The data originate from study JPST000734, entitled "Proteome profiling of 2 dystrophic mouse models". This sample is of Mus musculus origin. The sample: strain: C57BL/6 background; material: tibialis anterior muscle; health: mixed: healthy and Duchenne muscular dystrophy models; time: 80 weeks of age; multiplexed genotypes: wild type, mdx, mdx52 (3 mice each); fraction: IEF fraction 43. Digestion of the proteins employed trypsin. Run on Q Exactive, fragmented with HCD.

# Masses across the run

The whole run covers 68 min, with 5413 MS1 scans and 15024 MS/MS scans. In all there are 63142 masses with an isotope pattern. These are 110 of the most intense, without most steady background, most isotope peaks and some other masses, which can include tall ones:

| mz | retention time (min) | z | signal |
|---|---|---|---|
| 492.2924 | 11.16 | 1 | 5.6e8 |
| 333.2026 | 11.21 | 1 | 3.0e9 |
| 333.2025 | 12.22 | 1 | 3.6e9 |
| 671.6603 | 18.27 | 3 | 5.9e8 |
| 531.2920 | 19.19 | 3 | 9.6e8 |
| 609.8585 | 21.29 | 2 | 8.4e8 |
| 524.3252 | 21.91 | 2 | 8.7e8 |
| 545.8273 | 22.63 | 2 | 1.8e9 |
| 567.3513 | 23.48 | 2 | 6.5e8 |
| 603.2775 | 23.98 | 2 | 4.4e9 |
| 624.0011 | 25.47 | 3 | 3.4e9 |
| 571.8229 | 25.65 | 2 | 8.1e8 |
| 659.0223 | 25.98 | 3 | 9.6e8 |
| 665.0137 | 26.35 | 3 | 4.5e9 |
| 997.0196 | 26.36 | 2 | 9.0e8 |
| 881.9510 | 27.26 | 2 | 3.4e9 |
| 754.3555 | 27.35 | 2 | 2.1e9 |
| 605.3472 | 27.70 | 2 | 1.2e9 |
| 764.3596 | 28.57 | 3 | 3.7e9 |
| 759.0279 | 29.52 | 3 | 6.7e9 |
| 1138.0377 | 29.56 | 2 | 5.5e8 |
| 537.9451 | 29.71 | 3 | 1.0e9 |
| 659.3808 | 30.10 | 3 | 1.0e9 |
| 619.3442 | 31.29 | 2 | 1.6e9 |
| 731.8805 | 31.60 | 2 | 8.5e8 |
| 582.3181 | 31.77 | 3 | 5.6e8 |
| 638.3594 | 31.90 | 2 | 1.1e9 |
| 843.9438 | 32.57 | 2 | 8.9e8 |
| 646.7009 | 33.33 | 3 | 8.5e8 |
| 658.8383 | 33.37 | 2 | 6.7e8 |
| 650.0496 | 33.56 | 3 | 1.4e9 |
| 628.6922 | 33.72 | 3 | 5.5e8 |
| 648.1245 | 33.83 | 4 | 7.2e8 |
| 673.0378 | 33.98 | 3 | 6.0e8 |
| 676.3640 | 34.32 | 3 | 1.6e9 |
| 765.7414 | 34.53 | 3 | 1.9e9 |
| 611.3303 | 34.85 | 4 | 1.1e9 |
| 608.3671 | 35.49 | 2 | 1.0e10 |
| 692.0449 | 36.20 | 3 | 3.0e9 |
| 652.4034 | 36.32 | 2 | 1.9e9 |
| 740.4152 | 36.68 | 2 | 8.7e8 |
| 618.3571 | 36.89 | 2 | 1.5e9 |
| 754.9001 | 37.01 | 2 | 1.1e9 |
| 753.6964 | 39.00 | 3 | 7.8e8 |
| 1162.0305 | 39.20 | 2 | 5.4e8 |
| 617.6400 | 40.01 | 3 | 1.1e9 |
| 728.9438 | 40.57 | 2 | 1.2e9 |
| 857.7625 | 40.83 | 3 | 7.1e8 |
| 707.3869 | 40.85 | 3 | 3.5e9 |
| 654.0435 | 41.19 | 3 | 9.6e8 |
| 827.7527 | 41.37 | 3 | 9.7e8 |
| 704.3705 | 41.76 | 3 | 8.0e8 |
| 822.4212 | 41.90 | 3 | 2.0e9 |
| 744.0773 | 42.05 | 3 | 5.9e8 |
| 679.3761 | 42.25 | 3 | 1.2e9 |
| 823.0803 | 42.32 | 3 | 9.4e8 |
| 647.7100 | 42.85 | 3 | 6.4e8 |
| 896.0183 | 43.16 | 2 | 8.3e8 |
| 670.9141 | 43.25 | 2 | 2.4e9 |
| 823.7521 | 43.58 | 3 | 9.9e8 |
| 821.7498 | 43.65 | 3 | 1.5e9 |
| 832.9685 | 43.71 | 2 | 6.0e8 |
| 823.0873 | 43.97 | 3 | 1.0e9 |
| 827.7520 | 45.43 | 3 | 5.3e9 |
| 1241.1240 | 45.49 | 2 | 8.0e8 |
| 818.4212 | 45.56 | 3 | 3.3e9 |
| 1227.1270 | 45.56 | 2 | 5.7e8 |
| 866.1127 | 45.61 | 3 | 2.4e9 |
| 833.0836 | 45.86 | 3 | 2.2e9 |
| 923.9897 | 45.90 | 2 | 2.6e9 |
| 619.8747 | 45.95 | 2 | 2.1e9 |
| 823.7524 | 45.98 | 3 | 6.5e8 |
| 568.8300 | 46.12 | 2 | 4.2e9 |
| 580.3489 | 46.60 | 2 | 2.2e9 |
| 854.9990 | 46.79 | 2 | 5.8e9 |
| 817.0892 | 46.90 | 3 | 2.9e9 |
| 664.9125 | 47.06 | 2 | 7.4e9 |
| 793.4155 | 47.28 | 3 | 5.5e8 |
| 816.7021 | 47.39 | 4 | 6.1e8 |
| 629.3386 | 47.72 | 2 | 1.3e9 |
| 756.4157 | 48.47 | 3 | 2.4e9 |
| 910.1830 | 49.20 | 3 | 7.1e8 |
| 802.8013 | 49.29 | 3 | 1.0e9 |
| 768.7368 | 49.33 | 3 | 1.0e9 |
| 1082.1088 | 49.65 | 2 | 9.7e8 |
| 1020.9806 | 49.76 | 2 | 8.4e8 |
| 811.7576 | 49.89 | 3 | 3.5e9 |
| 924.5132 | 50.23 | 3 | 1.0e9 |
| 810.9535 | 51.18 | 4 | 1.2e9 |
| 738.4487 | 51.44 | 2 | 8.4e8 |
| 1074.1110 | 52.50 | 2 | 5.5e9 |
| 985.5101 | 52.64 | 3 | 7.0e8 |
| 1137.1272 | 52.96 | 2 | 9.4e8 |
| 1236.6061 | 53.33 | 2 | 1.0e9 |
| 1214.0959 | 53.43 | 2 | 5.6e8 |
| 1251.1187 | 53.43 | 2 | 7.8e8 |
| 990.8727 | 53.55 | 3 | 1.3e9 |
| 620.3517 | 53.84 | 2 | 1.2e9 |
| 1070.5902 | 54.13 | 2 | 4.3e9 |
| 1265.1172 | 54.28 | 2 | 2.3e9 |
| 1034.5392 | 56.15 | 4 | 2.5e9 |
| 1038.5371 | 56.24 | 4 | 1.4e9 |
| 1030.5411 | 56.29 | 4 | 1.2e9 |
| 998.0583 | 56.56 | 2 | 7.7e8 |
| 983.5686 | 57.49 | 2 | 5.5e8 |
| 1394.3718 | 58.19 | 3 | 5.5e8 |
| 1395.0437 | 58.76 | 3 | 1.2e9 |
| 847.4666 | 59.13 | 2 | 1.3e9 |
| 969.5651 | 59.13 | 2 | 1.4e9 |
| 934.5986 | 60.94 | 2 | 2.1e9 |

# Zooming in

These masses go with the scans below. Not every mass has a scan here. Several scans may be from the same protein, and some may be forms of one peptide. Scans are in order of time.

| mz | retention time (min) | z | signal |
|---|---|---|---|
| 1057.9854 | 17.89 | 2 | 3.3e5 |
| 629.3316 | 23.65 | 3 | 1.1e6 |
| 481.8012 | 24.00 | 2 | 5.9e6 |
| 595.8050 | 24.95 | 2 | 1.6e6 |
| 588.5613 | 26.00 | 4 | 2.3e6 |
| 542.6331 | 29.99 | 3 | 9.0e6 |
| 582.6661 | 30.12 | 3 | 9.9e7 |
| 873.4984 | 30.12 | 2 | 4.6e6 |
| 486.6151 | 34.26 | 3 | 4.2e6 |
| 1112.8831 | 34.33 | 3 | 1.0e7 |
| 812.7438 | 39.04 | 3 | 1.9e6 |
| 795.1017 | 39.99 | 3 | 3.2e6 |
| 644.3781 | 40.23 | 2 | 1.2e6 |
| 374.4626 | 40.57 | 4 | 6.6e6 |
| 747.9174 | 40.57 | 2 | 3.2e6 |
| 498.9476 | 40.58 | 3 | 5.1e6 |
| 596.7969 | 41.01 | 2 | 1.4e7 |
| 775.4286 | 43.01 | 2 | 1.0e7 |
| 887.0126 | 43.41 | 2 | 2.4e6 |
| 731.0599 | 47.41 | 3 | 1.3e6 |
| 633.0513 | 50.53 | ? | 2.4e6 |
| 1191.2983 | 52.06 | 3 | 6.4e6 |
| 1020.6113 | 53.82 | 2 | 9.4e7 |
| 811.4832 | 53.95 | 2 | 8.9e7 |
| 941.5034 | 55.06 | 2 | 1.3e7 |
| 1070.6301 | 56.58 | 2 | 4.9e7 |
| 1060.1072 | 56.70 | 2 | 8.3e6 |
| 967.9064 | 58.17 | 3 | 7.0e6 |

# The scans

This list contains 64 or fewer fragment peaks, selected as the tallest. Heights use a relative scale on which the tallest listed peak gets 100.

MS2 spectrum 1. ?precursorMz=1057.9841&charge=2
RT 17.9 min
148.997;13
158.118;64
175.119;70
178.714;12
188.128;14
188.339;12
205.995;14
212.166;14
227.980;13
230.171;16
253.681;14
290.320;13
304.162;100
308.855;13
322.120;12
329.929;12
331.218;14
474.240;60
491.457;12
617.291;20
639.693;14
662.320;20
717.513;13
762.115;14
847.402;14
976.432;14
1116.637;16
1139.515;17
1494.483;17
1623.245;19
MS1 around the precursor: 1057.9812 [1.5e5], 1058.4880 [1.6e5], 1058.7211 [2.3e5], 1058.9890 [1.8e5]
Marked peaks: 175.12 (y1); 230.17 (tag ion); 304.16 (y2); 331.22 (a1); 474.24 (b2); 617.29 (y5); 662.32 (b4); 847.40 (b6); 976.43 (b7); 1139.52 (y9)
Top candidate: (tmt)-EDSTANEHFHTPTDER (confidence 90%)

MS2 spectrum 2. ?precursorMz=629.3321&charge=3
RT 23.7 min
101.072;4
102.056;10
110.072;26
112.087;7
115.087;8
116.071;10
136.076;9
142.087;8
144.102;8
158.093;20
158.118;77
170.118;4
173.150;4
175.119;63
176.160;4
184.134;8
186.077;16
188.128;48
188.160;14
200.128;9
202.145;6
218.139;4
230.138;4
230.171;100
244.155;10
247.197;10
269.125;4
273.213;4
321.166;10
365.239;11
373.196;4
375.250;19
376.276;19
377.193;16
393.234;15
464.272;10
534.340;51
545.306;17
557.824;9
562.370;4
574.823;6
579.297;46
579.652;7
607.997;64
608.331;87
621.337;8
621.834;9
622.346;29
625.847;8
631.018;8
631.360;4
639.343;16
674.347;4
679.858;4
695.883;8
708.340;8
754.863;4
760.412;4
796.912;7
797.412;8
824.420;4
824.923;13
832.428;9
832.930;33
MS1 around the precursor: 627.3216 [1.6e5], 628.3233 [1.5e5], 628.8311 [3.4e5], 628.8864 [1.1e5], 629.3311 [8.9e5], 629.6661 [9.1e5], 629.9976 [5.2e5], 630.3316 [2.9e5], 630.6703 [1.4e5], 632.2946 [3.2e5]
Marked peaks: 101.07 (immonium Q); 102.06 (immonium E); 112.09 (immonium R-NH3); 136.08 (immonium Y); 158.09 (y1-NH3); 175.12 (y1); 230.17 (tag ion); 365.24 (a1); 393.23 (b1); 464.27 (b2); 545.31 (y4); 579.30 (b3); 608.00 (p-CH4SO+++); 608.33 (p-CH4SO+++ M+1); 674.35 (y5); 708.34 (b4)
Top candidate: (tmt)-YADEM(ox)K(tmt)EIQER (confidence 99%)

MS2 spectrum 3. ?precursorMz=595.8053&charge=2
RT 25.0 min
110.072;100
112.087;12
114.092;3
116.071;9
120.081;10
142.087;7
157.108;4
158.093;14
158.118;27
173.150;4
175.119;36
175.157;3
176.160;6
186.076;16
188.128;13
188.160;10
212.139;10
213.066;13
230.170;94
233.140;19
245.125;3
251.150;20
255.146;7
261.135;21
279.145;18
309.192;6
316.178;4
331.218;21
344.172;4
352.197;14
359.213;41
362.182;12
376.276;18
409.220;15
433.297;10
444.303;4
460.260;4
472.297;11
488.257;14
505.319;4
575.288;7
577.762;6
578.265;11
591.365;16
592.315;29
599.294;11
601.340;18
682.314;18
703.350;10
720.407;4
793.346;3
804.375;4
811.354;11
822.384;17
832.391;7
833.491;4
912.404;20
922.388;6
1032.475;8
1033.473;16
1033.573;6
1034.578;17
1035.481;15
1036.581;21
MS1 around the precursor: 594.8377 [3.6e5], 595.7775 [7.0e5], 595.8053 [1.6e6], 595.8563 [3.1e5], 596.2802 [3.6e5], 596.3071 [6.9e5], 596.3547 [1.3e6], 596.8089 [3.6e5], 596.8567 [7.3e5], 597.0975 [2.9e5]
Marked peaks: 112.09 (immonium R-NH3); 157.11 (y1-H2O); 158.09 (y1-NH3); 175.12 (y1); 230.17 (tag ion); 255.15 (y2-NH3); 331.22 (a1); 352.20 (y3-NH3); 359.21 (b1); 409.22 (y4-NH3); 460.26 (a2); 488.26 (b2); 575.29 (b3); 599.29 (y5-NH3); 703.35 (y6); 804.38 (b5-H2O); 822.38 (b5); 832.39 (y7)
Top candidate: (tmt)-EESW(kyn)GPPR (confidence 90%)

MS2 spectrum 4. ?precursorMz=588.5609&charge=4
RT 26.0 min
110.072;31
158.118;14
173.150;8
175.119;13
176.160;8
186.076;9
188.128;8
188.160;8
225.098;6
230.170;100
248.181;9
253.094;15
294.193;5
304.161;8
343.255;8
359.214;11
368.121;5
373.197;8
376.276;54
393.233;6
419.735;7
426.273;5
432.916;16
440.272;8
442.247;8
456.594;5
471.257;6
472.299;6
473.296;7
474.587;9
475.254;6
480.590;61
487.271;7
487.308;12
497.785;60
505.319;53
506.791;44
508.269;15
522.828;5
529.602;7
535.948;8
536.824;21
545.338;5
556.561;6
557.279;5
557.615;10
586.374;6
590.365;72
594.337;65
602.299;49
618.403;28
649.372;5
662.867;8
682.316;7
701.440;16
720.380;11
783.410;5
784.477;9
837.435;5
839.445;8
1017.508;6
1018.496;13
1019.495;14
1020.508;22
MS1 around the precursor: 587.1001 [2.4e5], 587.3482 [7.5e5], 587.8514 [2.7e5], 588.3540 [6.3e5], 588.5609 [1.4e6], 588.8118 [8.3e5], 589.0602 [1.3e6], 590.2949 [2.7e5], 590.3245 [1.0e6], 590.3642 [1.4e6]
Marked peaks: 110.07 (immonium H); 230.17 (tag ion); 359.21 (b1); 368.12 (internal-DHD); 376.28 (y1); 442.25 (b7+++); 480.59 (b8+++); 487.27 (b2); 487.31 (y2-H2O); 505.32 (y2); 529.60 (b9+++); 536.82 (b5++); 586.37 (internal-DIK(tmt)); 594.34 (b6++); 602.30 (b3); 618.40 (y3); 662.87 (b7++); 701.44 (y4-CH4SO); 720.38 (b8++)
Top candidate: (tmt)-EQDIK(tmt)DHDM(ox)M(ox)LEK(tmt) (confidence 99%)

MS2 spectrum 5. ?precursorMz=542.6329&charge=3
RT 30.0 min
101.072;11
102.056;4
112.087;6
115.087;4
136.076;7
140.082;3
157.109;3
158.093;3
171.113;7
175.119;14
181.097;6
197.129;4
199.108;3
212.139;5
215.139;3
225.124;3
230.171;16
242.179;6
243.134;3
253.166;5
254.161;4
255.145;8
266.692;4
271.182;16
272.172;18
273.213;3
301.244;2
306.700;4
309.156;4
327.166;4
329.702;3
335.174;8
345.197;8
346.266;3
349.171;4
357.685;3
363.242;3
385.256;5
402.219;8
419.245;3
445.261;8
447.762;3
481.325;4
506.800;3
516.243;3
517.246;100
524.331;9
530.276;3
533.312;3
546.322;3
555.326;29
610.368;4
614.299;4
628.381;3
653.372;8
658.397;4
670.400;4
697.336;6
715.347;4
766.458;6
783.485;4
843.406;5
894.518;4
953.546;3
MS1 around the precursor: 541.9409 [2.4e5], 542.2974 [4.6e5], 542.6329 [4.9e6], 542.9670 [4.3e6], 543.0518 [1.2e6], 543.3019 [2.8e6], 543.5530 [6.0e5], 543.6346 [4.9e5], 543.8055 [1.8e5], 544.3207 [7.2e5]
Marked peaks: 101.07 (immonium Q); 102.06 (immonium E); 112.09 (immonium R-NH3); 157.11 (y1-H2O); 158.09 (y1-NH3); 171.11 (internal-PT-CO); 175.12 (y1); 181.10 (internal-PT-H2O); 199.11 (internal-PT); 215.14 (internal-IE-CO); 225.12 (internal-IE-H2O); 230.17 (tag ion); 243.13 (internal-IE); 254.16 (y2-H2O); 255.15 (y2-NH3); 271.18 (y4++); 272.17 (y2); 309.16 (internal-PTQ-H2O); 327.17 (internal-PTQ); 345.20 (b1); 402.22 (b2); 447.76 (y7-NH3++); 506.80 (y8++); 517.25 (b3); 524.33 (y4-NH3); 546.32 (y9-H2O++); 555.33 (y9++); 614.30 (b4); 653.37 (y5-NH3); 670.40 (y5); 697.34 (b5-H2O); 715.35 (b5); 766.46 (y6-NH3); 783.49 (y6); 843.41 (b6); 894.52 (y7-NH3)
Top candidate: (tmt)-DGDPTQIELRPR (confidence 99%)

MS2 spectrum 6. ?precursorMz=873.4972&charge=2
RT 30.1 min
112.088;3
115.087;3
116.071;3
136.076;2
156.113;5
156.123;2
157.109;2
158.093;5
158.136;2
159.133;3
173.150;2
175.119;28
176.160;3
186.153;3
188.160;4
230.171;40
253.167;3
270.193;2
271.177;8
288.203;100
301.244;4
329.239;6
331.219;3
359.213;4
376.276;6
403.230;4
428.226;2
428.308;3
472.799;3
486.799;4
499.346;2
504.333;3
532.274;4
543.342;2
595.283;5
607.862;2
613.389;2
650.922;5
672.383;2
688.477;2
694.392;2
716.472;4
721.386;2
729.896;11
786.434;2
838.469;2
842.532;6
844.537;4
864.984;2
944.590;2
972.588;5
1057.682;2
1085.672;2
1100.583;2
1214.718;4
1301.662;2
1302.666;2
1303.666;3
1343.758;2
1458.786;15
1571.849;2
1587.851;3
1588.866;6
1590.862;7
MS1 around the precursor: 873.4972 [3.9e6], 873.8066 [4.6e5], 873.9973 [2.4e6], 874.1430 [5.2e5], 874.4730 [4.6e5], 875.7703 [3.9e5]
Marked peaks: 112.09 (immonium R-NH3); 157.11 (y1-H2O); 158.09 (y1-NH3); 175.12 (y1); 230.17 (tag ion); 270.19 (y2-H2O); 271.18 (y2-NH3); 288.20 (y2); 331.22 (a1); 359.21 (b1); 403.23 (y3); 532.27 (y4); 543.34 (b5++); 607.86 (b6++); 672.38 (b7++); 688.48 (a2); 694.39 (y9++); 716.47 (b2); 721.39 (b8-NH3++); 729.90 (b8++); 786.43 (b9++); 844.54 (b3); 864.98 (p-NH3++); 944.59 (a4); 972.59 (b4); 1057.68 (a5); 1085.67 (b5); 1214.72 (b6); 1343.76 (b7); 1458.79 (b8)
Top candidate: (tmt)-EK(tmt)QQLEEDLR (confidence 99%)

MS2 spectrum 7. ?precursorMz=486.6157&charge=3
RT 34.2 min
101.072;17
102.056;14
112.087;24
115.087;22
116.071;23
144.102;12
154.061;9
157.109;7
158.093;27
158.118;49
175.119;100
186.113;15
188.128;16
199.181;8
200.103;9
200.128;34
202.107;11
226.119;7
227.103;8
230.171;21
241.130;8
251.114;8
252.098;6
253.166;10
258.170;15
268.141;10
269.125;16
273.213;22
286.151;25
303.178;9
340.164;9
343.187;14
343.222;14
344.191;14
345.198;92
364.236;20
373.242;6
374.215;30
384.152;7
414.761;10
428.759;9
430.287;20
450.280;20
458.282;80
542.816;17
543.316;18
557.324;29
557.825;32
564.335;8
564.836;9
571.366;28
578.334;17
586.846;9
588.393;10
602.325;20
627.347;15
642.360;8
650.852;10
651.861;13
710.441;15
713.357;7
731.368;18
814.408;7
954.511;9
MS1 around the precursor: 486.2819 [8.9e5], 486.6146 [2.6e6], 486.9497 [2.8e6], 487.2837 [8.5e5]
Marked peaks: 101.07 (immonium Q); 102.06 (immonium E); 112.09 (immonium R-NH3); 157.11 (y1-H2O); 158.09 (y1-NH3); 175.12 (y1); 200.10 (internal-AQ); 230.17 (tag ion); 286.15 (y2-NH3); 303.18 (y2); 345.20 (b1); 364.24 (b4++); 374.22 (y3); 428.76 (b5++); 430.29 (a2); 458.28 (b2); 542.82 (b7++); 543.32 (b7++ M+1); 557.32 (y9++); 557.83 (y9++ M+1); 571.37 (b3); 578.33 (b8++); 602.33 (y5); 642.36 (b9++); 710.44 (b4-NH3); 713.36 (y6-H2O); 731.37 (y6); 954.51 (b6-NH3)
Top candidate: (tmt)-DLLREDLAQR (confidence 99%)

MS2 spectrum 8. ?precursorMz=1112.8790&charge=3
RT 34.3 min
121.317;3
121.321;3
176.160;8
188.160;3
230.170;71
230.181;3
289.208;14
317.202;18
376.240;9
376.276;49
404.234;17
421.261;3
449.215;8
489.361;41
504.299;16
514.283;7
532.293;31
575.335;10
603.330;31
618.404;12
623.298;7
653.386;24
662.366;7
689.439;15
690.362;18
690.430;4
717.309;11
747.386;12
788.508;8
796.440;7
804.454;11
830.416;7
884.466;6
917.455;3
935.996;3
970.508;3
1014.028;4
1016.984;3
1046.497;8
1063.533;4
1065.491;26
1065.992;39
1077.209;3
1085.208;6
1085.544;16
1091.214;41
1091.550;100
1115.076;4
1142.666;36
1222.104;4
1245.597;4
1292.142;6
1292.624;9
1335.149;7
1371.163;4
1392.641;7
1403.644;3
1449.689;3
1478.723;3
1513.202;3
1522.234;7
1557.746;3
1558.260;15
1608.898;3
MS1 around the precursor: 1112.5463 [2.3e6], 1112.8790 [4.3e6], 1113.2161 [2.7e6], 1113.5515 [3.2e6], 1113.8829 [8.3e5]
Marked peaks: 230.17 (tag ion); 289.21 (a1); 317.20 (b1); 376.24 (a2); 376.28 (y1); 404.23 (b2); 489.36 (y2); 504.30 (a3); 514.28 (b3-H2O); 532.29 (b3); 575.34 (a4); 603.33 (b4); 618.40 (y3); 662.37 (a5); 689.44 (y4); 690.36 (b5); 747.39 (b6); 788.51 (y5); 804.45 (y12++); 830.42 (b7-CH4SO); 884.47 (y13++); 917.46 (b8-CH4SO); 970.51 (y15++); 1014.03 (y16++); 1046.50 (b9-CH4SO); 1091.55 (p-CH4SO+++); 1142.67 (y8); 1222.10 (y20++)
Top candidate: (tmt)-SSQASGM(ox)SEQ(deam)ASATC(cam)PPRDPEQVAELK(tmt) (confidence 85%); else (tmt)-SSQASGM(ox)SEQASATC(cam)PPRDPEQVAELK(tmt) with an M+1 precursor (confidence 5%)

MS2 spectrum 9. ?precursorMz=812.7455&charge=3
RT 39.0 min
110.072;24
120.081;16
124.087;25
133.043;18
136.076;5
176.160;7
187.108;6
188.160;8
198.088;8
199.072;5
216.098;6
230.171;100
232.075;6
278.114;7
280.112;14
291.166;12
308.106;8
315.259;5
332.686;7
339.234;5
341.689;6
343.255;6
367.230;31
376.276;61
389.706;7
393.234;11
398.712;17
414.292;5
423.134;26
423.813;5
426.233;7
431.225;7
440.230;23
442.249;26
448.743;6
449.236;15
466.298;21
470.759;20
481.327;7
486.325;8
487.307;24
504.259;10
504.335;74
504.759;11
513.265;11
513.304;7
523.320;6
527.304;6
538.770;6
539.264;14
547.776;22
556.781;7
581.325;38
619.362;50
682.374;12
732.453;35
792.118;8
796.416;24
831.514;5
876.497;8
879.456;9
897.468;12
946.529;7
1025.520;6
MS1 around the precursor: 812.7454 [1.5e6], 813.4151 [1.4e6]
Marked peaks: 110.07 (immonium H); 120.08 (immonium F); 133.04 (immonium C(cam)); 198.09 (internal-TN-H2O); 216.10 (internal-TN); 230.17 (tag ion); 232.08 (internal-AC(cam)); 280.11 (internal-C(cam)F-CO); 291.17 (b3++); 308.11 (internal-C(cam)F); 332.69 (b4-H2O++); 339.23 (a1); 341.69 (b4++); 367.23 (b1); 376.28 (y1); 389.71 (b5-H2O++); 398.71 (b5++); 423.13 (internal-C(cam)FD); 440.23 (b6-H2O++); 449.24 (b6++); 466.30 (b2); 486.33 (y2-H2O); 487.31 (y2-NH3); 504.26 (b7-H2O++); 504.34 (y2); 504.76 (b7-H2O++ M+1); 513.27 (b7++); 547.78 (b8-H2O++); 556.78 (b8++); 581.33 (b3); 619.36 (y3); 682.37 (b4); 732.45 (y4); 796.42 (b5); 831.51 (y5); 879.46 (b6-H2O); 897.47 (b6); 1025.52 (b7)
Top candidate: (tmt)-HVDTNTQSAC(cam)FDVIDQK(tmt) (confidence 99%)

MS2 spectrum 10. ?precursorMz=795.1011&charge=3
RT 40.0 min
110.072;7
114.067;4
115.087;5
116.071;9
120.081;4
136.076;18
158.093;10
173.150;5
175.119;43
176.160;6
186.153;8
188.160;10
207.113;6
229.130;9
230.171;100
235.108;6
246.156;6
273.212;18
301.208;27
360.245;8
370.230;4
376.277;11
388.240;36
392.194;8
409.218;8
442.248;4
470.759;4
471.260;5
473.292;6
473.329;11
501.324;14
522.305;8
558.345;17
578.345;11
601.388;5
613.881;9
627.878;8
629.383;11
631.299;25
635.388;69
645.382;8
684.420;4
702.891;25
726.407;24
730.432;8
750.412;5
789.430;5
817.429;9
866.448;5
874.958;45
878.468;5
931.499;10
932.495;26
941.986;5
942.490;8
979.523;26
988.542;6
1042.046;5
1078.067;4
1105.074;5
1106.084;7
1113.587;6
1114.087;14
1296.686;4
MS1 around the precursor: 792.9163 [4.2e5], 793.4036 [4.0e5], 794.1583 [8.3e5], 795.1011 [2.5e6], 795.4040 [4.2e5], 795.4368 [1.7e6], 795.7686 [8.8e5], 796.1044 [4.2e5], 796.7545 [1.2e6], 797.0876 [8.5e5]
Marked peaks: 136.08 (immonium Y); 158.09 (y1-NH3); 175.12 (y1); 207.11 (internal-YA-CO); 229.13 (y2-NH3); 230.17 (tag ion); 235.11 (internal-YA); 246.16 (y2); 273.21 (a1); 301.21 (b1); 360.25 (a2); 370.23 (b2-H2O); 388.24 (b2); 392.19 (y3-NH3); 409.22 (y3); 473.29 (internal-N(deam)K(tmt)); 473.33 (a3); 501.32 (b3); 522.31 (y4); 558.35 (b4); 601.39 (a5); 629.38 (b5); 635.39 (y5); 645.38 (b9++); 702.89 (b10++); 726.41 (y10++); 730.43 (b6); 750.41 (y6); 789.43 (p-NH3+++); 866.45 (b13-NH3++); 874.96 (b13++); 878.47 (y7); 931.50 (b14++); 932.50 (b8); 941.99 (y15++); 942.49 (y15++ M+1); 979.52 (y8); 1042.05 (y17++)
Top candidate: (tmt)-ASIGATSN(deam)K(tmt)DTQDILYAR (confidence 99%)

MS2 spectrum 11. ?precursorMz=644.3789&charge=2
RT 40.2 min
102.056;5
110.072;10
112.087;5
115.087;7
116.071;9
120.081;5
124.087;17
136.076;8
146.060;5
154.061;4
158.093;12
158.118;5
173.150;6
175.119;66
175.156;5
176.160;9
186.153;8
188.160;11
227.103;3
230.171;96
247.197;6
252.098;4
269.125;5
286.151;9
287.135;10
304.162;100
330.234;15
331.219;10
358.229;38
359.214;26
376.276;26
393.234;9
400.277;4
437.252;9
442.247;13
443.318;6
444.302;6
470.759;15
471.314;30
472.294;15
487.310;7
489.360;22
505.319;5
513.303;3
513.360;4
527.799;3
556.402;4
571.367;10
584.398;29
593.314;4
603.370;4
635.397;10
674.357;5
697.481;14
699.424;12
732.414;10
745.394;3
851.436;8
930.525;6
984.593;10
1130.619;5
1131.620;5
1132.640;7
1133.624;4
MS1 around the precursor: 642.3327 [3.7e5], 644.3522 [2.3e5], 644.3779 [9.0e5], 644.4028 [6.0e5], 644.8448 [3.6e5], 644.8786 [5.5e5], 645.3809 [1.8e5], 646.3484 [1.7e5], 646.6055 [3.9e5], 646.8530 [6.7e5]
Marked peaks: no assignments
Top candidate: no confident match

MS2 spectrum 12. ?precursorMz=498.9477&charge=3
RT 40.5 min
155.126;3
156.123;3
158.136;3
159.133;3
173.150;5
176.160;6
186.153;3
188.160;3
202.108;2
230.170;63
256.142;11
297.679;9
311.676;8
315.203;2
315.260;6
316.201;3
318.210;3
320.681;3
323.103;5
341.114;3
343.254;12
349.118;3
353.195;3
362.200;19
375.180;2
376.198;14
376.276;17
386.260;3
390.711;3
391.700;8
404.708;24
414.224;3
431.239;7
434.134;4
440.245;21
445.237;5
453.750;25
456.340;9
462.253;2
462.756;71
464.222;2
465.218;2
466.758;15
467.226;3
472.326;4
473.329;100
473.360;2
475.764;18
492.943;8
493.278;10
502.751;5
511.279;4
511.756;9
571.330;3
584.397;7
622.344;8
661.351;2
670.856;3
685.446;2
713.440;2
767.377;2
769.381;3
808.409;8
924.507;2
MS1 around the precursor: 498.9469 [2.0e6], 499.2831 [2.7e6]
Marked peaks: no assignments
Top candidate: no confident match

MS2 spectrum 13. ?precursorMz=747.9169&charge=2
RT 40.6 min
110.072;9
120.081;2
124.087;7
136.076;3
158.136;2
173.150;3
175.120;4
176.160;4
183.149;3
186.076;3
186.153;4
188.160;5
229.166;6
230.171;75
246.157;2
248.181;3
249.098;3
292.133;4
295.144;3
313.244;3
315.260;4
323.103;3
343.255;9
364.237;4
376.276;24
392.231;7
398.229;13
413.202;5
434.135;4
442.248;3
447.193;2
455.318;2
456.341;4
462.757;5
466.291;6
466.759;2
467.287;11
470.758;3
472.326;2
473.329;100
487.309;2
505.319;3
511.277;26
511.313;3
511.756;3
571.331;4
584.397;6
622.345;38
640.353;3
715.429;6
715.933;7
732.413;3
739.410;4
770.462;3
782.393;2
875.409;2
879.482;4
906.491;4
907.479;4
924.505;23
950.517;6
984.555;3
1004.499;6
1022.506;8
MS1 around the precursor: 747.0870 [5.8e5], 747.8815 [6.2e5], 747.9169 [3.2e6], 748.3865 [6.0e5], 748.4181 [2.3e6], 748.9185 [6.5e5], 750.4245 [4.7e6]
Marked peaks: 230.17 (tag ion); 315.26 (a1); 343.26 (b1); 376.28 (y1); 455.32 (y2-H2O); 456.34 (b2); 473.33 (y2); 584.40 (b3); 739.41 (p-NH3++); 770.46 (b5); 782.39 (y5); 1004.50 (b7-H2O); 1022.51 (b7)
Top candidate: (tmt)-ILQEGVDPK(tmt), carrying a calcium ion in place of two protons (+37.947 Da) at an undetermined site (confidence 90%)

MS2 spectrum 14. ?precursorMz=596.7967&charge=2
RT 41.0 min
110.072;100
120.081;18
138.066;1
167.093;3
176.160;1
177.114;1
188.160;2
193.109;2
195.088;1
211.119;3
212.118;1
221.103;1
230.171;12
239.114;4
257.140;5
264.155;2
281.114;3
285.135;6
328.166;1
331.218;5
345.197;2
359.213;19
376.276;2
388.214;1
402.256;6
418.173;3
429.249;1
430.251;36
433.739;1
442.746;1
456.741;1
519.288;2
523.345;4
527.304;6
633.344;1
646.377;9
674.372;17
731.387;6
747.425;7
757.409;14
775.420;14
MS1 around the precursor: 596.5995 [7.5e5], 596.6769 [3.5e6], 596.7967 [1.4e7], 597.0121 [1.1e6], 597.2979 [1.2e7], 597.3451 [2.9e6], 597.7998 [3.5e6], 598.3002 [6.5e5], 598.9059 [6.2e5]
Marked peaks: 110.07 (immonium H); 120.08 (immonium F); 211.12 (internal-TH-CO); 221.10 (internal-TH-H2O); 230.17 (tag ion); 239.11 (internal-TH); 257.14 (internal-HF-CO); 281.11 (y2); 285.14 (internal-HF); 331.22 (a1); 359.21 (b1); 402.26 (a2); 418.17 (y3); 430.25 (b2); 456.74 (b6++); 527.30 (b3); 646.38 (a4); 674.37 (b4); 747.43 (a5); 757.41 (b5-H2O); 775.42 (b5)
Top candidate: (tmt)-EAPFTHFD (confidence 98%)

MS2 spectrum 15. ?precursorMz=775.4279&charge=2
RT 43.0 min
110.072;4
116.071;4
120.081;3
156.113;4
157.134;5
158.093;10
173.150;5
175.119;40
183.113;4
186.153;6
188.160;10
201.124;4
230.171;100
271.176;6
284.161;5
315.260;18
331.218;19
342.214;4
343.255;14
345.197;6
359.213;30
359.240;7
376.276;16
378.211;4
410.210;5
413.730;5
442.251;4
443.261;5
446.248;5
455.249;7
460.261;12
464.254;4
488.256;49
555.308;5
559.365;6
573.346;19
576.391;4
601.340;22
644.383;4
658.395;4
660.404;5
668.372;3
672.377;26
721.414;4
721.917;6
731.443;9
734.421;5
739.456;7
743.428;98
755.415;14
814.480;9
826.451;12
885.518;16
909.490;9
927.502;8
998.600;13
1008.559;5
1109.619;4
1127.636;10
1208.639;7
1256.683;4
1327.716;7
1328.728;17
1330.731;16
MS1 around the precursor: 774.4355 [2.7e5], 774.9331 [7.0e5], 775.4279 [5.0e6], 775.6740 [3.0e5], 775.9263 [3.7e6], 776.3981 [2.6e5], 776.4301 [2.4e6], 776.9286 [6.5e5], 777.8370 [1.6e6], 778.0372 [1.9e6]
Marked peaks: 158.09 (y1-NH3); 175.12 (y1); 230.17 (tag ion); 271.18 (y2-NH3); 331.22 (a1); 342.21 (y3-NH3); 359.21 (b1); 359.24 (y3); 443.26 (y4-NH3); 460.26 (a2); 488.26 (b2); 573.35 (a3); 601.34 (b3); 644.38 (a4); 660.40 (y6); 672.38 (b4); 731.44 (y7); 743.43 (p-CH4SO++); 755.42 (b5-CH4SO); 814.48 (y8-CH4SO); 826.45 (b6-CH4SO); 885.52 (y9-CH4SO); 927.50 (b7-CH4SO); 998.60 (y10-CH4SO); 1127.64 (y11-CH4SO)
Top candidate: (tmt)-EEIAM(ox)ATVTALR (confidence 99%)

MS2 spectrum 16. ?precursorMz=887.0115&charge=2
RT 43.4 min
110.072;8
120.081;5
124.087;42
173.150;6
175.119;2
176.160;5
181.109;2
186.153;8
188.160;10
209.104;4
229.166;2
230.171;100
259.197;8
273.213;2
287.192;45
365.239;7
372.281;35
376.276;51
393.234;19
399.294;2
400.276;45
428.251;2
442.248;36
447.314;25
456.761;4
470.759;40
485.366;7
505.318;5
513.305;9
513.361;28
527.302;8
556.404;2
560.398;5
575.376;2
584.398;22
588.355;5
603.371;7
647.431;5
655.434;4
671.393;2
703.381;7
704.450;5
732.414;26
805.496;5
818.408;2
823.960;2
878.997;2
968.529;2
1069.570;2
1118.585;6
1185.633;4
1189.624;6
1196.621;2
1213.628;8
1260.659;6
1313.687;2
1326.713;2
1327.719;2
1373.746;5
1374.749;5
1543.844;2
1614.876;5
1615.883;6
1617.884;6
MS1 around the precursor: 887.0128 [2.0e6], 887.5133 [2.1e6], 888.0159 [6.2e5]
Marked peaks: 230.17 (tag ion); 259.20 (a1); 287.19 (b1); 372.28 (a2); 376.28 (y1); 400.28 (b2); 447.31 (y2); 485.37 (a3); 513.36 (b3); 556.40 (a4); 560.40 (y3); 584.40 (b4); 647.43 (y4); 655.43 (b5); 704.45 (y5); 805.50 (y6); 968.53 (b8); 1069.57 (b9); 1118.59 (y9); 1185.63 (a11); 1189.62 (y10); 1213.63 (b11); 1260.66 (y11); 1326.71 (b12); 1327.72 (b12 M+1); 1373.75 (y12); 1374.75 (y12 M+1)
Top candidate: (tmt)-GILAAD(-h2o)ESTGSIAK(tmt) (confidence 65%); else (tmt)-GILAADE(-h2o)STGSIAK(tmt) (confidence 10%); else (tmt)-GILAADES(-h2o)TGSIAK(tmt) (confidence 10%)
Same sequence; the site is what is uncertain.

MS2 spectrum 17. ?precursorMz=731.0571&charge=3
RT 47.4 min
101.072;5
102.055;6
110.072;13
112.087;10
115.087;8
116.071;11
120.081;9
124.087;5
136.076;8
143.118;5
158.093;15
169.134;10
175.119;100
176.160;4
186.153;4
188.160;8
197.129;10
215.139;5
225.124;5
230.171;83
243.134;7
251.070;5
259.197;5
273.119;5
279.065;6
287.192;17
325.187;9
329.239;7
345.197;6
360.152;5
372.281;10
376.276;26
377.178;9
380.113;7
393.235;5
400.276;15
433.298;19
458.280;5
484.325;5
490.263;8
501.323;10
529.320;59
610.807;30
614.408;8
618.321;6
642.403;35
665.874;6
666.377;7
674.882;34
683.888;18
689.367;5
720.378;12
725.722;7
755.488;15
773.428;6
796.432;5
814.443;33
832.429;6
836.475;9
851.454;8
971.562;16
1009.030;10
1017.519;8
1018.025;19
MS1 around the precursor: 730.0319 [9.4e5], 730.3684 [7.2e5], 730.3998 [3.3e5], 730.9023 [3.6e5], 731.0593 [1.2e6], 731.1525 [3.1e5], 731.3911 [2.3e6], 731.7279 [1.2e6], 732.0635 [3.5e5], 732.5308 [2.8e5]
Marked peaks: 101.07 (immonium Q); 102.06 (immonium E); 112.09 (immonium R-NH3); 158.09 (y1-NH3); 169.13 (internal-PV-CO); 175.12 (y1); 197.13 (internal-PV); 215.14 (internal-LT); 225.12 (internal-LE-H2O); 230.17 (tag ion); 243.13 (internal-LE); 251.07 (internal-M(diox)S); 259.20 (a1); 273.12 (y2-NH3); 279.07 (internal-DM(diox)); 287.19 (b1); 325.19 (internal-PVQ); 360.15 (y3-NH3); 372.28 (a2); 377.18 (y3); 380.11 (internal-TDM(diox)); 400.28 (b2); 490.26 (y4); 501.32 (a3); 529.32 (b3); 610.81 (y10++); 614.41 (a4); 618.32 (y5); 642.40 (b4); 689.37 (b10++); 755.49 (b5); 796.43 (y7-H2O); 814.44 (y7); 851.45 (b13++); 971.56 (b7); 1009.03 (b16++)
Top candidate: (tmt)-GLEILTDM(diox)SRPVQLSDR (confidence 85%)

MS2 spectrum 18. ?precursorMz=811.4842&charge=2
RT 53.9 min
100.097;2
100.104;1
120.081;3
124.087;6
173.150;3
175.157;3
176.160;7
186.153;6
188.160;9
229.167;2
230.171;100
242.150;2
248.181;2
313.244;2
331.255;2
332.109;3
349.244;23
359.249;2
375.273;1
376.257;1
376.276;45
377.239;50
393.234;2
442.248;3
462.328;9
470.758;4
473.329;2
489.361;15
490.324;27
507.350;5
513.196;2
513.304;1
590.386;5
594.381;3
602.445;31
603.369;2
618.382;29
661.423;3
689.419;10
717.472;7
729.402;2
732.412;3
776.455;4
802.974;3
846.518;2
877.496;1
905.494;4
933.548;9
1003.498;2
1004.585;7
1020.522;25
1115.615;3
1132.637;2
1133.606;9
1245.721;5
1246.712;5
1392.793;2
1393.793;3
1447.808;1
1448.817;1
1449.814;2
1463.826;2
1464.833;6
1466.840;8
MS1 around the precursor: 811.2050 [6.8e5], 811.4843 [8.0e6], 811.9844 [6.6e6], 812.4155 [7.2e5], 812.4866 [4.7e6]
Marked peaks: 120.08 (immonium F); 230.17 (tag ion); 242.15 (internal-LQ); 332.11 (internal-SED); 349.24 (a1); 359.25 (y1-NH3); 376.28 (y1); 377.24 (b1); 462.33 (a2); 489.36 (y2); 490.32 (b2); 590.39 (a3); 602.45 (y3); 618.38 (b3); 661.42 (a4); 689.42 (b4); 717.47 (y4); 776.46 (b5); 802.97 (p-NH3++); 846.52 (y5); 877.50 (a6); 905.49 (b6); 933.55 (y6); 1003.50 (b7-NH3); 1004.59 (y7); 1020.52 (b7); 1132.64 (y8); 1133.61 (b8); 1245.72 (y9)
Top candidate: (tmt)-FLQASEDLLK(tmt) (confidence 99%)

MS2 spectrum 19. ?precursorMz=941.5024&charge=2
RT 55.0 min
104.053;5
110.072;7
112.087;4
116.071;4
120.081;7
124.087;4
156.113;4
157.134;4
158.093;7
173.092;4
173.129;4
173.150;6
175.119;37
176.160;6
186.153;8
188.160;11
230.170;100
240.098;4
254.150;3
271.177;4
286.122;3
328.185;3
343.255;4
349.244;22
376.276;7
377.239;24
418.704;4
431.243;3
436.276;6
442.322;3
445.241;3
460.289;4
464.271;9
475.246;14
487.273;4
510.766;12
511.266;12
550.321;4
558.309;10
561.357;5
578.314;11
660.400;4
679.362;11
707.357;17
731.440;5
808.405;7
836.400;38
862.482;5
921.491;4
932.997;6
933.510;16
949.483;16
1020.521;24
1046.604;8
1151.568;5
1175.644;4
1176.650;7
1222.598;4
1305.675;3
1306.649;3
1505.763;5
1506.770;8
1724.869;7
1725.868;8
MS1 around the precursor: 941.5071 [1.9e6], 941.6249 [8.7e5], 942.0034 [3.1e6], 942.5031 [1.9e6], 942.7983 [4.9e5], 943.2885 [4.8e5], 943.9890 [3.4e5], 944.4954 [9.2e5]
Against scan 15, this peptide measures about 332.15 Da heavier. Recurring here: scan 15's y1, y6 and y7.
Marked peaks: 104.05 (immonium M); 112.09 (immonium R-NH3); 120.08 (immonium F); 158.09 (y1-NH3); 173.09 (internal-AT); 175.12 (y1); 230.17 (tag ion); 271.18 (y2-NH3); 349.24 (a1); 377.24 (b1); 436.28 (a2); 460.29 (y4); 464.27 (b2); 550.32 (a3); 578.31 (b3); 660.40 (y6); 679.36 (a4); 707.36 (b4); 731.44 (y7); 808.41 (a5); 836.40 (b5); 862.48 (y8); 921.49 (a6); 933.00 (p-NH3++); 949.48 (b6); 1020.52 (b7); 1046.60 (y10); 1151.57 (b8); 1175.64 (y11); 1222.60 (b9); 1505.76 (y14); 1506.77 (y14 M+1)
Top candidate: (tmt)-FSNEEIAMATVTALR (confidence 99%)

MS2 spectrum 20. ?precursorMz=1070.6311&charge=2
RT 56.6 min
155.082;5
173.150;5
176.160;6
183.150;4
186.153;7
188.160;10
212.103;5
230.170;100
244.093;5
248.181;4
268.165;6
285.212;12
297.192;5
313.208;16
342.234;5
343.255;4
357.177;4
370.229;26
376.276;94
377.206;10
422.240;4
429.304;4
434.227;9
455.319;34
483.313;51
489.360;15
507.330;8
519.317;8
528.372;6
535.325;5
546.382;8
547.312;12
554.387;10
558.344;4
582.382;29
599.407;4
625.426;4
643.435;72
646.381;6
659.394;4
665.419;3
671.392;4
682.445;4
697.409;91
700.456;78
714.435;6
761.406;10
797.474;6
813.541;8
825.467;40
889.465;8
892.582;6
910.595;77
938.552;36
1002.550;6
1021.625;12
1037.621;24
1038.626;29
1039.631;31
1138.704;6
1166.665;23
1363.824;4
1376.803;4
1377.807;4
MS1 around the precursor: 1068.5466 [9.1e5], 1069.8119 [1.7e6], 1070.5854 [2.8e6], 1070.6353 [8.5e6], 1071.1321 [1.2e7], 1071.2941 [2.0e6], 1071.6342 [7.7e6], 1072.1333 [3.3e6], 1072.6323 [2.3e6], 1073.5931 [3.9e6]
Marked peaks: 155.08 (internal-GP); 212.10 (internal-GPG); 230.17 (tag ion); 244.09 (internal-DQ); 268.17 (internal-PLG); 357.18 (internal-DQL); 370.23 (b2-CH4SO); 376.28 (y1); 377.21 (b1); 422.24 (internal-PLGPG); 434.23 (b2); 483.31 (b3-CH4SO); 489.36 (y2); 519.32 (a3); 528.37 (y3-H2O); 535.33 (internal-PLGPGI); 546.38 (y3); 547.31 (b3); 582.38 (b4-CH4SO); 625.43 (y4-H2O); 643.44 (y4); 646.38 (b4); 697.41 (b5-CH4SO); 700.46 (y5); 761.41 (b5); 797.47 (y13++); 813.54 (y6); 825.47 (b6-CH4SO); 889.47 (b6); 910.60 (y7); 938.55 (b7-CH4SO); 1002.55 (b7); 1021.63 (y8-H2O); 1037.62 (b8-CH4SO); 1038.63 (p-CH4SO++); 1039.63 (y8); 1138.70 (y9); 1166.67 (b9-CH4SO); 1376.80 (b11-CH4SO); 1377.81 (b11-CH4SO M+1)
Top candidate: (tmt)-M(ox)GLVDQLVEPLGPGIK(tmt) (confidence 99%)

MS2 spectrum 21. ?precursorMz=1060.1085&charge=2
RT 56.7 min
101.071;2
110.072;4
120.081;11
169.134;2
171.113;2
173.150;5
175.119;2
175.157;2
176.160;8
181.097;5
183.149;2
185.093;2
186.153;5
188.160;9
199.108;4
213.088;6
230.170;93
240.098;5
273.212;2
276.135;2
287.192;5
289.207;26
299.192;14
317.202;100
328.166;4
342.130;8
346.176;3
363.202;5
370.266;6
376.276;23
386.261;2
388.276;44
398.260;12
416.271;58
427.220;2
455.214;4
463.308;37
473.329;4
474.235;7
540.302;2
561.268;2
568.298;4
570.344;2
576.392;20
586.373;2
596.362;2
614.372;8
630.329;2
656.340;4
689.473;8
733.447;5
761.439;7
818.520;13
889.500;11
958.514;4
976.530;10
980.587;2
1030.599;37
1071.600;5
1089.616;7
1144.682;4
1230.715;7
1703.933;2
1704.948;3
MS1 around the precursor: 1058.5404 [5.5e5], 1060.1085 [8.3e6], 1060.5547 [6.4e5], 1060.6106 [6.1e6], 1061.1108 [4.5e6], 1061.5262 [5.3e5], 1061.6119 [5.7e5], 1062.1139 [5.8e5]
Marked peaks: 101.07 (immonium Q); 120.08 (immonium F); 171.11 (internal-PT-CO); 181.10 (internal-PT-H2O); 185.09 (internal-PD-CO); 199.11 (internal-PT); 213.09 (internal-PD); 230.17 (tag ion); 276.14 (internal-FQ); 289.21 (a1); 317.20 (b1); 328.17 (internal-PTF-H2O); 342.13 (internal-PDE); 346.18 (internal-PTF); 376.28 (y1); 388.28 (a2); 398.26 (b2-H2O); 416.27 (b2); 455.21 (internal-LPDE); 463.31 (y2); 474.24 (internal-PTFQ); 561.27 (internal-PTFQS); 568.30 (internal-PDEIL); 576.39 (y3); 586.37 (a4); 596.36 (b4-H2O); 614.37 (b4); 689.47 (y4); 733.45 (a5); 761.44 (b5); 818.52 (y5); 889.50 (b6); 958.51 (b7-H2O); 976.53 (b7); 1030.60 (y7); 1071.60 (b8-H2O); 1089.62 (b8); 1230.72 (y9); 1703.93 (y13); 1704.95 (y13 M+1)
Top candidate: (tmt)-SVPTFQSLPDEILSK(tmt) (confidence 99%)

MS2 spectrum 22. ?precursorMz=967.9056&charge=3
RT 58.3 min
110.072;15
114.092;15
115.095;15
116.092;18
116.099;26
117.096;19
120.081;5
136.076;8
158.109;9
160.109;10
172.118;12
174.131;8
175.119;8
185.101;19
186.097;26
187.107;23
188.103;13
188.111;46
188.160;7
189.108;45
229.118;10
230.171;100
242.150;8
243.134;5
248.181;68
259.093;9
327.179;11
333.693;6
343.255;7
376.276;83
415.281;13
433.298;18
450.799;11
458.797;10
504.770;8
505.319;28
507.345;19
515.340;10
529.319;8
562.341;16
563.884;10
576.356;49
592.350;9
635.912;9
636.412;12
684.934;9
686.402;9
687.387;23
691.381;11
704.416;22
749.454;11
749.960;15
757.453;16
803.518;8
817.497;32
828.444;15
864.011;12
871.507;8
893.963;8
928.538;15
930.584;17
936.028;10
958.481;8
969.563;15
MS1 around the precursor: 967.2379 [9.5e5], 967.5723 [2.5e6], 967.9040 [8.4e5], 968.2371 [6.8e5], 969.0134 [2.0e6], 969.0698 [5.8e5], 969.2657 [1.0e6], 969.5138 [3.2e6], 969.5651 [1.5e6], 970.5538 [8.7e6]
Marked peaks: 230.17 (tag ion); 343.26 (b1); 376.28 (y1); 415.28 (b3++); 458.80 (b4++); 515.34 (b5++); 749.96 (b9++); 936.03 (y14++)
Top candidate: (tmt)-IEK(tmt)SLLENLPRLEEAQTTK(tmt) with an M+2 precursor (confidence 30%); else (tmt)-IEK(tmt)SLLENLPRLEEAQ(deam)TTK(tmt) with an M+1 precursor (confidence 20%); else (tmt)-IEK(tmt)SLLEN(deam)LPRLEEAQTTK(tmt) with an M+1 precursor (confidence 10%)
Deamidation and a 13C precursor both add about 1 Da.

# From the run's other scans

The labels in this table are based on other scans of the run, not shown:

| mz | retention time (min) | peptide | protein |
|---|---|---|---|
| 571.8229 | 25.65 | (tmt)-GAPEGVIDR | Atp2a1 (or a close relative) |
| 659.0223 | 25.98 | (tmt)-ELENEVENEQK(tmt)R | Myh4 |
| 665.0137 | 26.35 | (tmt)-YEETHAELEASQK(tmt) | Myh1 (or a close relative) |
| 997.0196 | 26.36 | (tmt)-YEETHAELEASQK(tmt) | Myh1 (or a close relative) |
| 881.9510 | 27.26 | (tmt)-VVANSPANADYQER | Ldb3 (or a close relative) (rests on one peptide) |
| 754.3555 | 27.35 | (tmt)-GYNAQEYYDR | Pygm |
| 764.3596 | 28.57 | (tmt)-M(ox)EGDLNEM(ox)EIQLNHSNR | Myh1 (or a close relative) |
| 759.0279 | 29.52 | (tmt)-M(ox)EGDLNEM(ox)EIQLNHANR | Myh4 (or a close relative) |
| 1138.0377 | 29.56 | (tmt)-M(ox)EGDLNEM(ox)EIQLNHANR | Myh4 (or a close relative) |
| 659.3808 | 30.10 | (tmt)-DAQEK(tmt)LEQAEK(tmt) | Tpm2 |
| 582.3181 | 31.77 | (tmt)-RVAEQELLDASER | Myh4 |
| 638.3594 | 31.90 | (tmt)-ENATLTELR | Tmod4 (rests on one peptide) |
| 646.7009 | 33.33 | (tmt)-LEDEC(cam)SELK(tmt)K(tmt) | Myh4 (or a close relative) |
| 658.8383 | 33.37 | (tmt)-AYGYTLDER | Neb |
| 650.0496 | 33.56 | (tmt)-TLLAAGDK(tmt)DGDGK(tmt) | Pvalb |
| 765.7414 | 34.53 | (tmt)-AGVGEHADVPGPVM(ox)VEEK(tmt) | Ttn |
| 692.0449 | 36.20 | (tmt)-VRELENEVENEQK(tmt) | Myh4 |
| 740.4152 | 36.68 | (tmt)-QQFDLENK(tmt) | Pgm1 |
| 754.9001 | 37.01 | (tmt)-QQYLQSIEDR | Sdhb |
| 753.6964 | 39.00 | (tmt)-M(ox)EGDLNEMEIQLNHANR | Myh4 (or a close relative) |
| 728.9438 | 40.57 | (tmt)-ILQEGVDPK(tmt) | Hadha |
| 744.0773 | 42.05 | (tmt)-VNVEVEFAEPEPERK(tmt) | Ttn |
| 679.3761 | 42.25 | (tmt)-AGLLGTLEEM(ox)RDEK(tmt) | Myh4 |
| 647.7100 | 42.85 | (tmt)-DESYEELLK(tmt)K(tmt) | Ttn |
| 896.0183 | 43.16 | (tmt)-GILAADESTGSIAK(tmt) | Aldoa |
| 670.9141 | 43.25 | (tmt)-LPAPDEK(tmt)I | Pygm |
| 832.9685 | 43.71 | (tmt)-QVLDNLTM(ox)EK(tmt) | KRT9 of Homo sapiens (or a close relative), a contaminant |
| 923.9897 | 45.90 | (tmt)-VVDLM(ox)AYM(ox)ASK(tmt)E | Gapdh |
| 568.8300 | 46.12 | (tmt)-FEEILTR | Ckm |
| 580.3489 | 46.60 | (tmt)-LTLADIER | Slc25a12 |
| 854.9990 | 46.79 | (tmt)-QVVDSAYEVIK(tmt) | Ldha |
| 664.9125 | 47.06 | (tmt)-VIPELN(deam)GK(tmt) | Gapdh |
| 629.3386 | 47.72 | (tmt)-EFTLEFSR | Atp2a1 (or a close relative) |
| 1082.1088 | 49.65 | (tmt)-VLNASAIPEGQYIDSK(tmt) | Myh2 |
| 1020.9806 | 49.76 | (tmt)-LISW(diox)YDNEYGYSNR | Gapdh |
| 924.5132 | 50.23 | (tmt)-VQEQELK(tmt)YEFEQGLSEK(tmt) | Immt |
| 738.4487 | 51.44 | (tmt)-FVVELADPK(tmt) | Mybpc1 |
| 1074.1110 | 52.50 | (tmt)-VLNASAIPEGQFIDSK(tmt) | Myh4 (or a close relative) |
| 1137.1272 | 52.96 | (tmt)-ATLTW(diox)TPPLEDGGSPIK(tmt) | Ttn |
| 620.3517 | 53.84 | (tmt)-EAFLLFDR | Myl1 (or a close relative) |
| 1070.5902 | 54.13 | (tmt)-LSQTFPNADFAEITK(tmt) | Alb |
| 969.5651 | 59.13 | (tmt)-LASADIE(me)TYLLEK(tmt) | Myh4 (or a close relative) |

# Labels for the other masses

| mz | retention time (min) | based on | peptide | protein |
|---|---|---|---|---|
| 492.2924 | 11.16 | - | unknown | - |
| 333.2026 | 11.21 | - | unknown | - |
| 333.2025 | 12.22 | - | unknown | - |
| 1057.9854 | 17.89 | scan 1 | (tmt)-EDSTANEHFHTPTDER | Ttn (or a close relative) |
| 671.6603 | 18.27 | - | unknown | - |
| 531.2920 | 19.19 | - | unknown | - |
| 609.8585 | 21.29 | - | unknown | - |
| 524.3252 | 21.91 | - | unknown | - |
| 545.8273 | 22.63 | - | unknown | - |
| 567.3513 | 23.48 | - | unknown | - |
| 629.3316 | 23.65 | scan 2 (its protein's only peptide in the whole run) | (tmt)-YADEM(ox)K(tmt)EIQER | Purb (rests on one peptide) |
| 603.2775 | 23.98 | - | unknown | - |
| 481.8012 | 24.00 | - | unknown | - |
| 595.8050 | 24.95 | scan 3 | (tmt)-EESW(kyn)GPPR | Eif3a |
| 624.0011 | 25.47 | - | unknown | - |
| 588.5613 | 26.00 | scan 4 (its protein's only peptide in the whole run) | (tmt)-EQDIK(tmt)DHDM(ox)M(ox)LEK(tmt) | Gbp9 (rests on one peptide) |
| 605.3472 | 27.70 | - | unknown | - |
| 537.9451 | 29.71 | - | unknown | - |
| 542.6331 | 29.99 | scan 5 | (tmt)-DGDPTQIELRPR | Cacna1s |
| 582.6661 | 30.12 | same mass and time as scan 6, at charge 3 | (tmt)-EK(tmt)QQLEEDLR | Cacna1s |
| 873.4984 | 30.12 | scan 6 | (tmt)-EK(tmt)QQLEEDLR | Cacna1s |
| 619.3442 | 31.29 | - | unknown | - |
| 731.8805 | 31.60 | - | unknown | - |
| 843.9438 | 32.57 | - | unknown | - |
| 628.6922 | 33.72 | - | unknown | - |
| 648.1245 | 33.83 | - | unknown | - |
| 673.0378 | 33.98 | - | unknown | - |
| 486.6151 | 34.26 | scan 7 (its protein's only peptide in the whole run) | (tmt)-DLLREDLAQR | Ggt5 (rests on one peptide) |
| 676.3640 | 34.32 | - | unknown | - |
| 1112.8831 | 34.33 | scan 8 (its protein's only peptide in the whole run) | (tmt)-SSQASGM(ox)SEQ(deam)ASATC(cam)PPRDPEQVAELK(tmt) (modification uncertain) | Uso1 (rests on one peptide) |
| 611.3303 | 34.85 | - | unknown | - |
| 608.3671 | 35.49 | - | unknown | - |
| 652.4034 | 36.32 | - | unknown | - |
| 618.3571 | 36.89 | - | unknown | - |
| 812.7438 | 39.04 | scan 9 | (tmt)-HVDTNTQSAC(cam)FDVIDQK(tmt) | Prrc2c |
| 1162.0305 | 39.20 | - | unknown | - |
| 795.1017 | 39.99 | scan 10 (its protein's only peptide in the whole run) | (tmt)-ASIGATSN(deam)K(tmt)DTQDILYAR | Clybl (rests on one peptide) |
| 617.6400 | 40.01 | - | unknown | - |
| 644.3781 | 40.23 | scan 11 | unknown | - |
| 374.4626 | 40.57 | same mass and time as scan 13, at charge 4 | (tmt)-ILQEGVDPK(tmt) with a calcium ion in place of two protons (+37.947 Da) (unlocalised) | Hadha |
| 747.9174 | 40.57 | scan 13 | (tmt)-ILQEGVDPK(tmt), carrying a calcium ion in place of two protons (+37.947 Da) at an undetermined site | Hadha |
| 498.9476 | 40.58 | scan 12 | unknown | - |
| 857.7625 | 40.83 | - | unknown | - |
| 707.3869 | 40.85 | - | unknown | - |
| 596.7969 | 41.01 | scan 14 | (tmt)-EAPFTHFD | Ca3 |
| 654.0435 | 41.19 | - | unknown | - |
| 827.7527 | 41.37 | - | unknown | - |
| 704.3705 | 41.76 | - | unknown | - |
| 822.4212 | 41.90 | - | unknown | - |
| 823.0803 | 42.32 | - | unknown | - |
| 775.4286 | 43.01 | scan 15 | (tmt)-EEIAM(ox)ATVTALR | Aldoa (or a close relative) |
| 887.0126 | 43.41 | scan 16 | (tmt)-GILAAD(-h2o)ESTGSIAK(tmt) (site uncertain) | Aldoa |
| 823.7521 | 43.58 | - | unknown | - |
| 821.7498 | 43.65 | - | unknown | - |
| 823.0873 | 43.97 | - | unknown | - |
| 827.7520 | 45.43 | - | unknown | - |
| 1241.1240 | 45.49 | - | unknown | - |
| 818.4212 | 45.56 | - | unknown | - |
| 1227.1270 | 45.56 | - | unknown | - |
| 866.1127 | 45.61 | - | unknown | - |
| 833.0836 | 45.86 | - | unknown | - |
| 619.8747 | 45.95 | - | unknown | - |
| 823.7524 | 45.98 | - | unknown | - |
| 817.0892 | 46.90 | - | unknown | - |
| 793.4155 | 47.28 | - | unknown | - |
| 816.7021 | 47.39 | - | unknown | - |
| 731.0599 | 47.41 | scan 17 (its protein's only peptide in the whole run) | (tmt)-GLEILTDM(diox)SRPVQLSDR | Cct4 (rests on one peptide) |
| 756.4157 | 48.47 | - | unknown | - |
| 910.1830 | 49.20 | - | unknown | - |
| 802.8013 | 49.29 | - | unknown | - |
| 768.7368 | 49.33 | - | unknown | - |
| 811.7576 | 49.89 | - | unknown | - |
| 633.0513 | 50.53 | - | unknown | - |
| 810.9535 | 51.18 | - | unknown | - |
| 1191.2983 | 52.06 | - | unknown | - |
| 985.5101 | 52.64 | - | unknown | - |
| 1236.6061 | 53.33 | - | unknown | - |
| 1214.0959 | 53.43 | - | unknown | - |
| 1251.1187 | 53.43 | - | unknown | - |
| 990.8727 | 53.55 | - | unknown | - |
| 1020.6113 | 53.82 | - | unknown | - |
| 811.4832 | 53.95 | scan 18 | (tmt)-FLQASEDLLK(tmt) | Nme1nme2 |
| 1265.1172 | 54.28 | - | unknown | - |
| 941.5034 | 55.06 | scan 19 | (tmt)-FSNEEIAMATVTALR | Aldoa |
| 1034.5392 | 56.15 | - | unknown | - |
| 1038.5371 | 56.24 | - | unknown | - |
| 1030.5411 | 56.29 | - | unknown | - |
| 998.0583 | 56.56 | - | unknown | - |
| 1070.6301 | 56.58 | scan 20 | (tmt)-M(ox)GLVDQLVEPLGPGIK(tmt) | Hadha |
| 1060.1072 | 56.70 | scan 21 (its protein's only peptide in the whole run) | (tmt)-SVPTFQSLPDEILSK(tmt) | Prkg1 (or a close relative) (rests on one peptide) |
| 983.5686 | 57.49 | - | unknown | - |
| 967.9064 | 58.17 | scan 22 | (tmt)-IEK(tmt)SLLENLPRLEEAQTTK(tmt) with an M+2 precursor (only a guess) | Ttn, if the peptide is right |
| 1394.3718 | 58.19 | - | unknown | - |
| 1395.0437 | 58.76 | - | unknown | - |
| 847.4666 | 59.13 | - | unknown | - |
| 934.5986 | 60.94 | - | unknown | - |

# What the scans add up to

- Scans 5 and 6: 2 peptides of Voltage-dependent L-type calcium channel subunit alpha-1S (Cacna1s, Q02789). These scans cover residues 355-364 and 977-988 of its 1852 residues.
- Scans 13 and 20: 2 peptides of Trifunctional enzyme subunit alpha, mitochondrial (Hadha, Q8BMS1). These scans cover residues 215-230 and 561-569 of its 763 residues.
- Scans 15, 16 and 19: 3 peptides of Fructose-bisphosphate aldolase A (Aldoa, P05064). These scans cover residues 29-42 and 244-258 of its 364 residues. 1 of the peptides could also come from a close relative.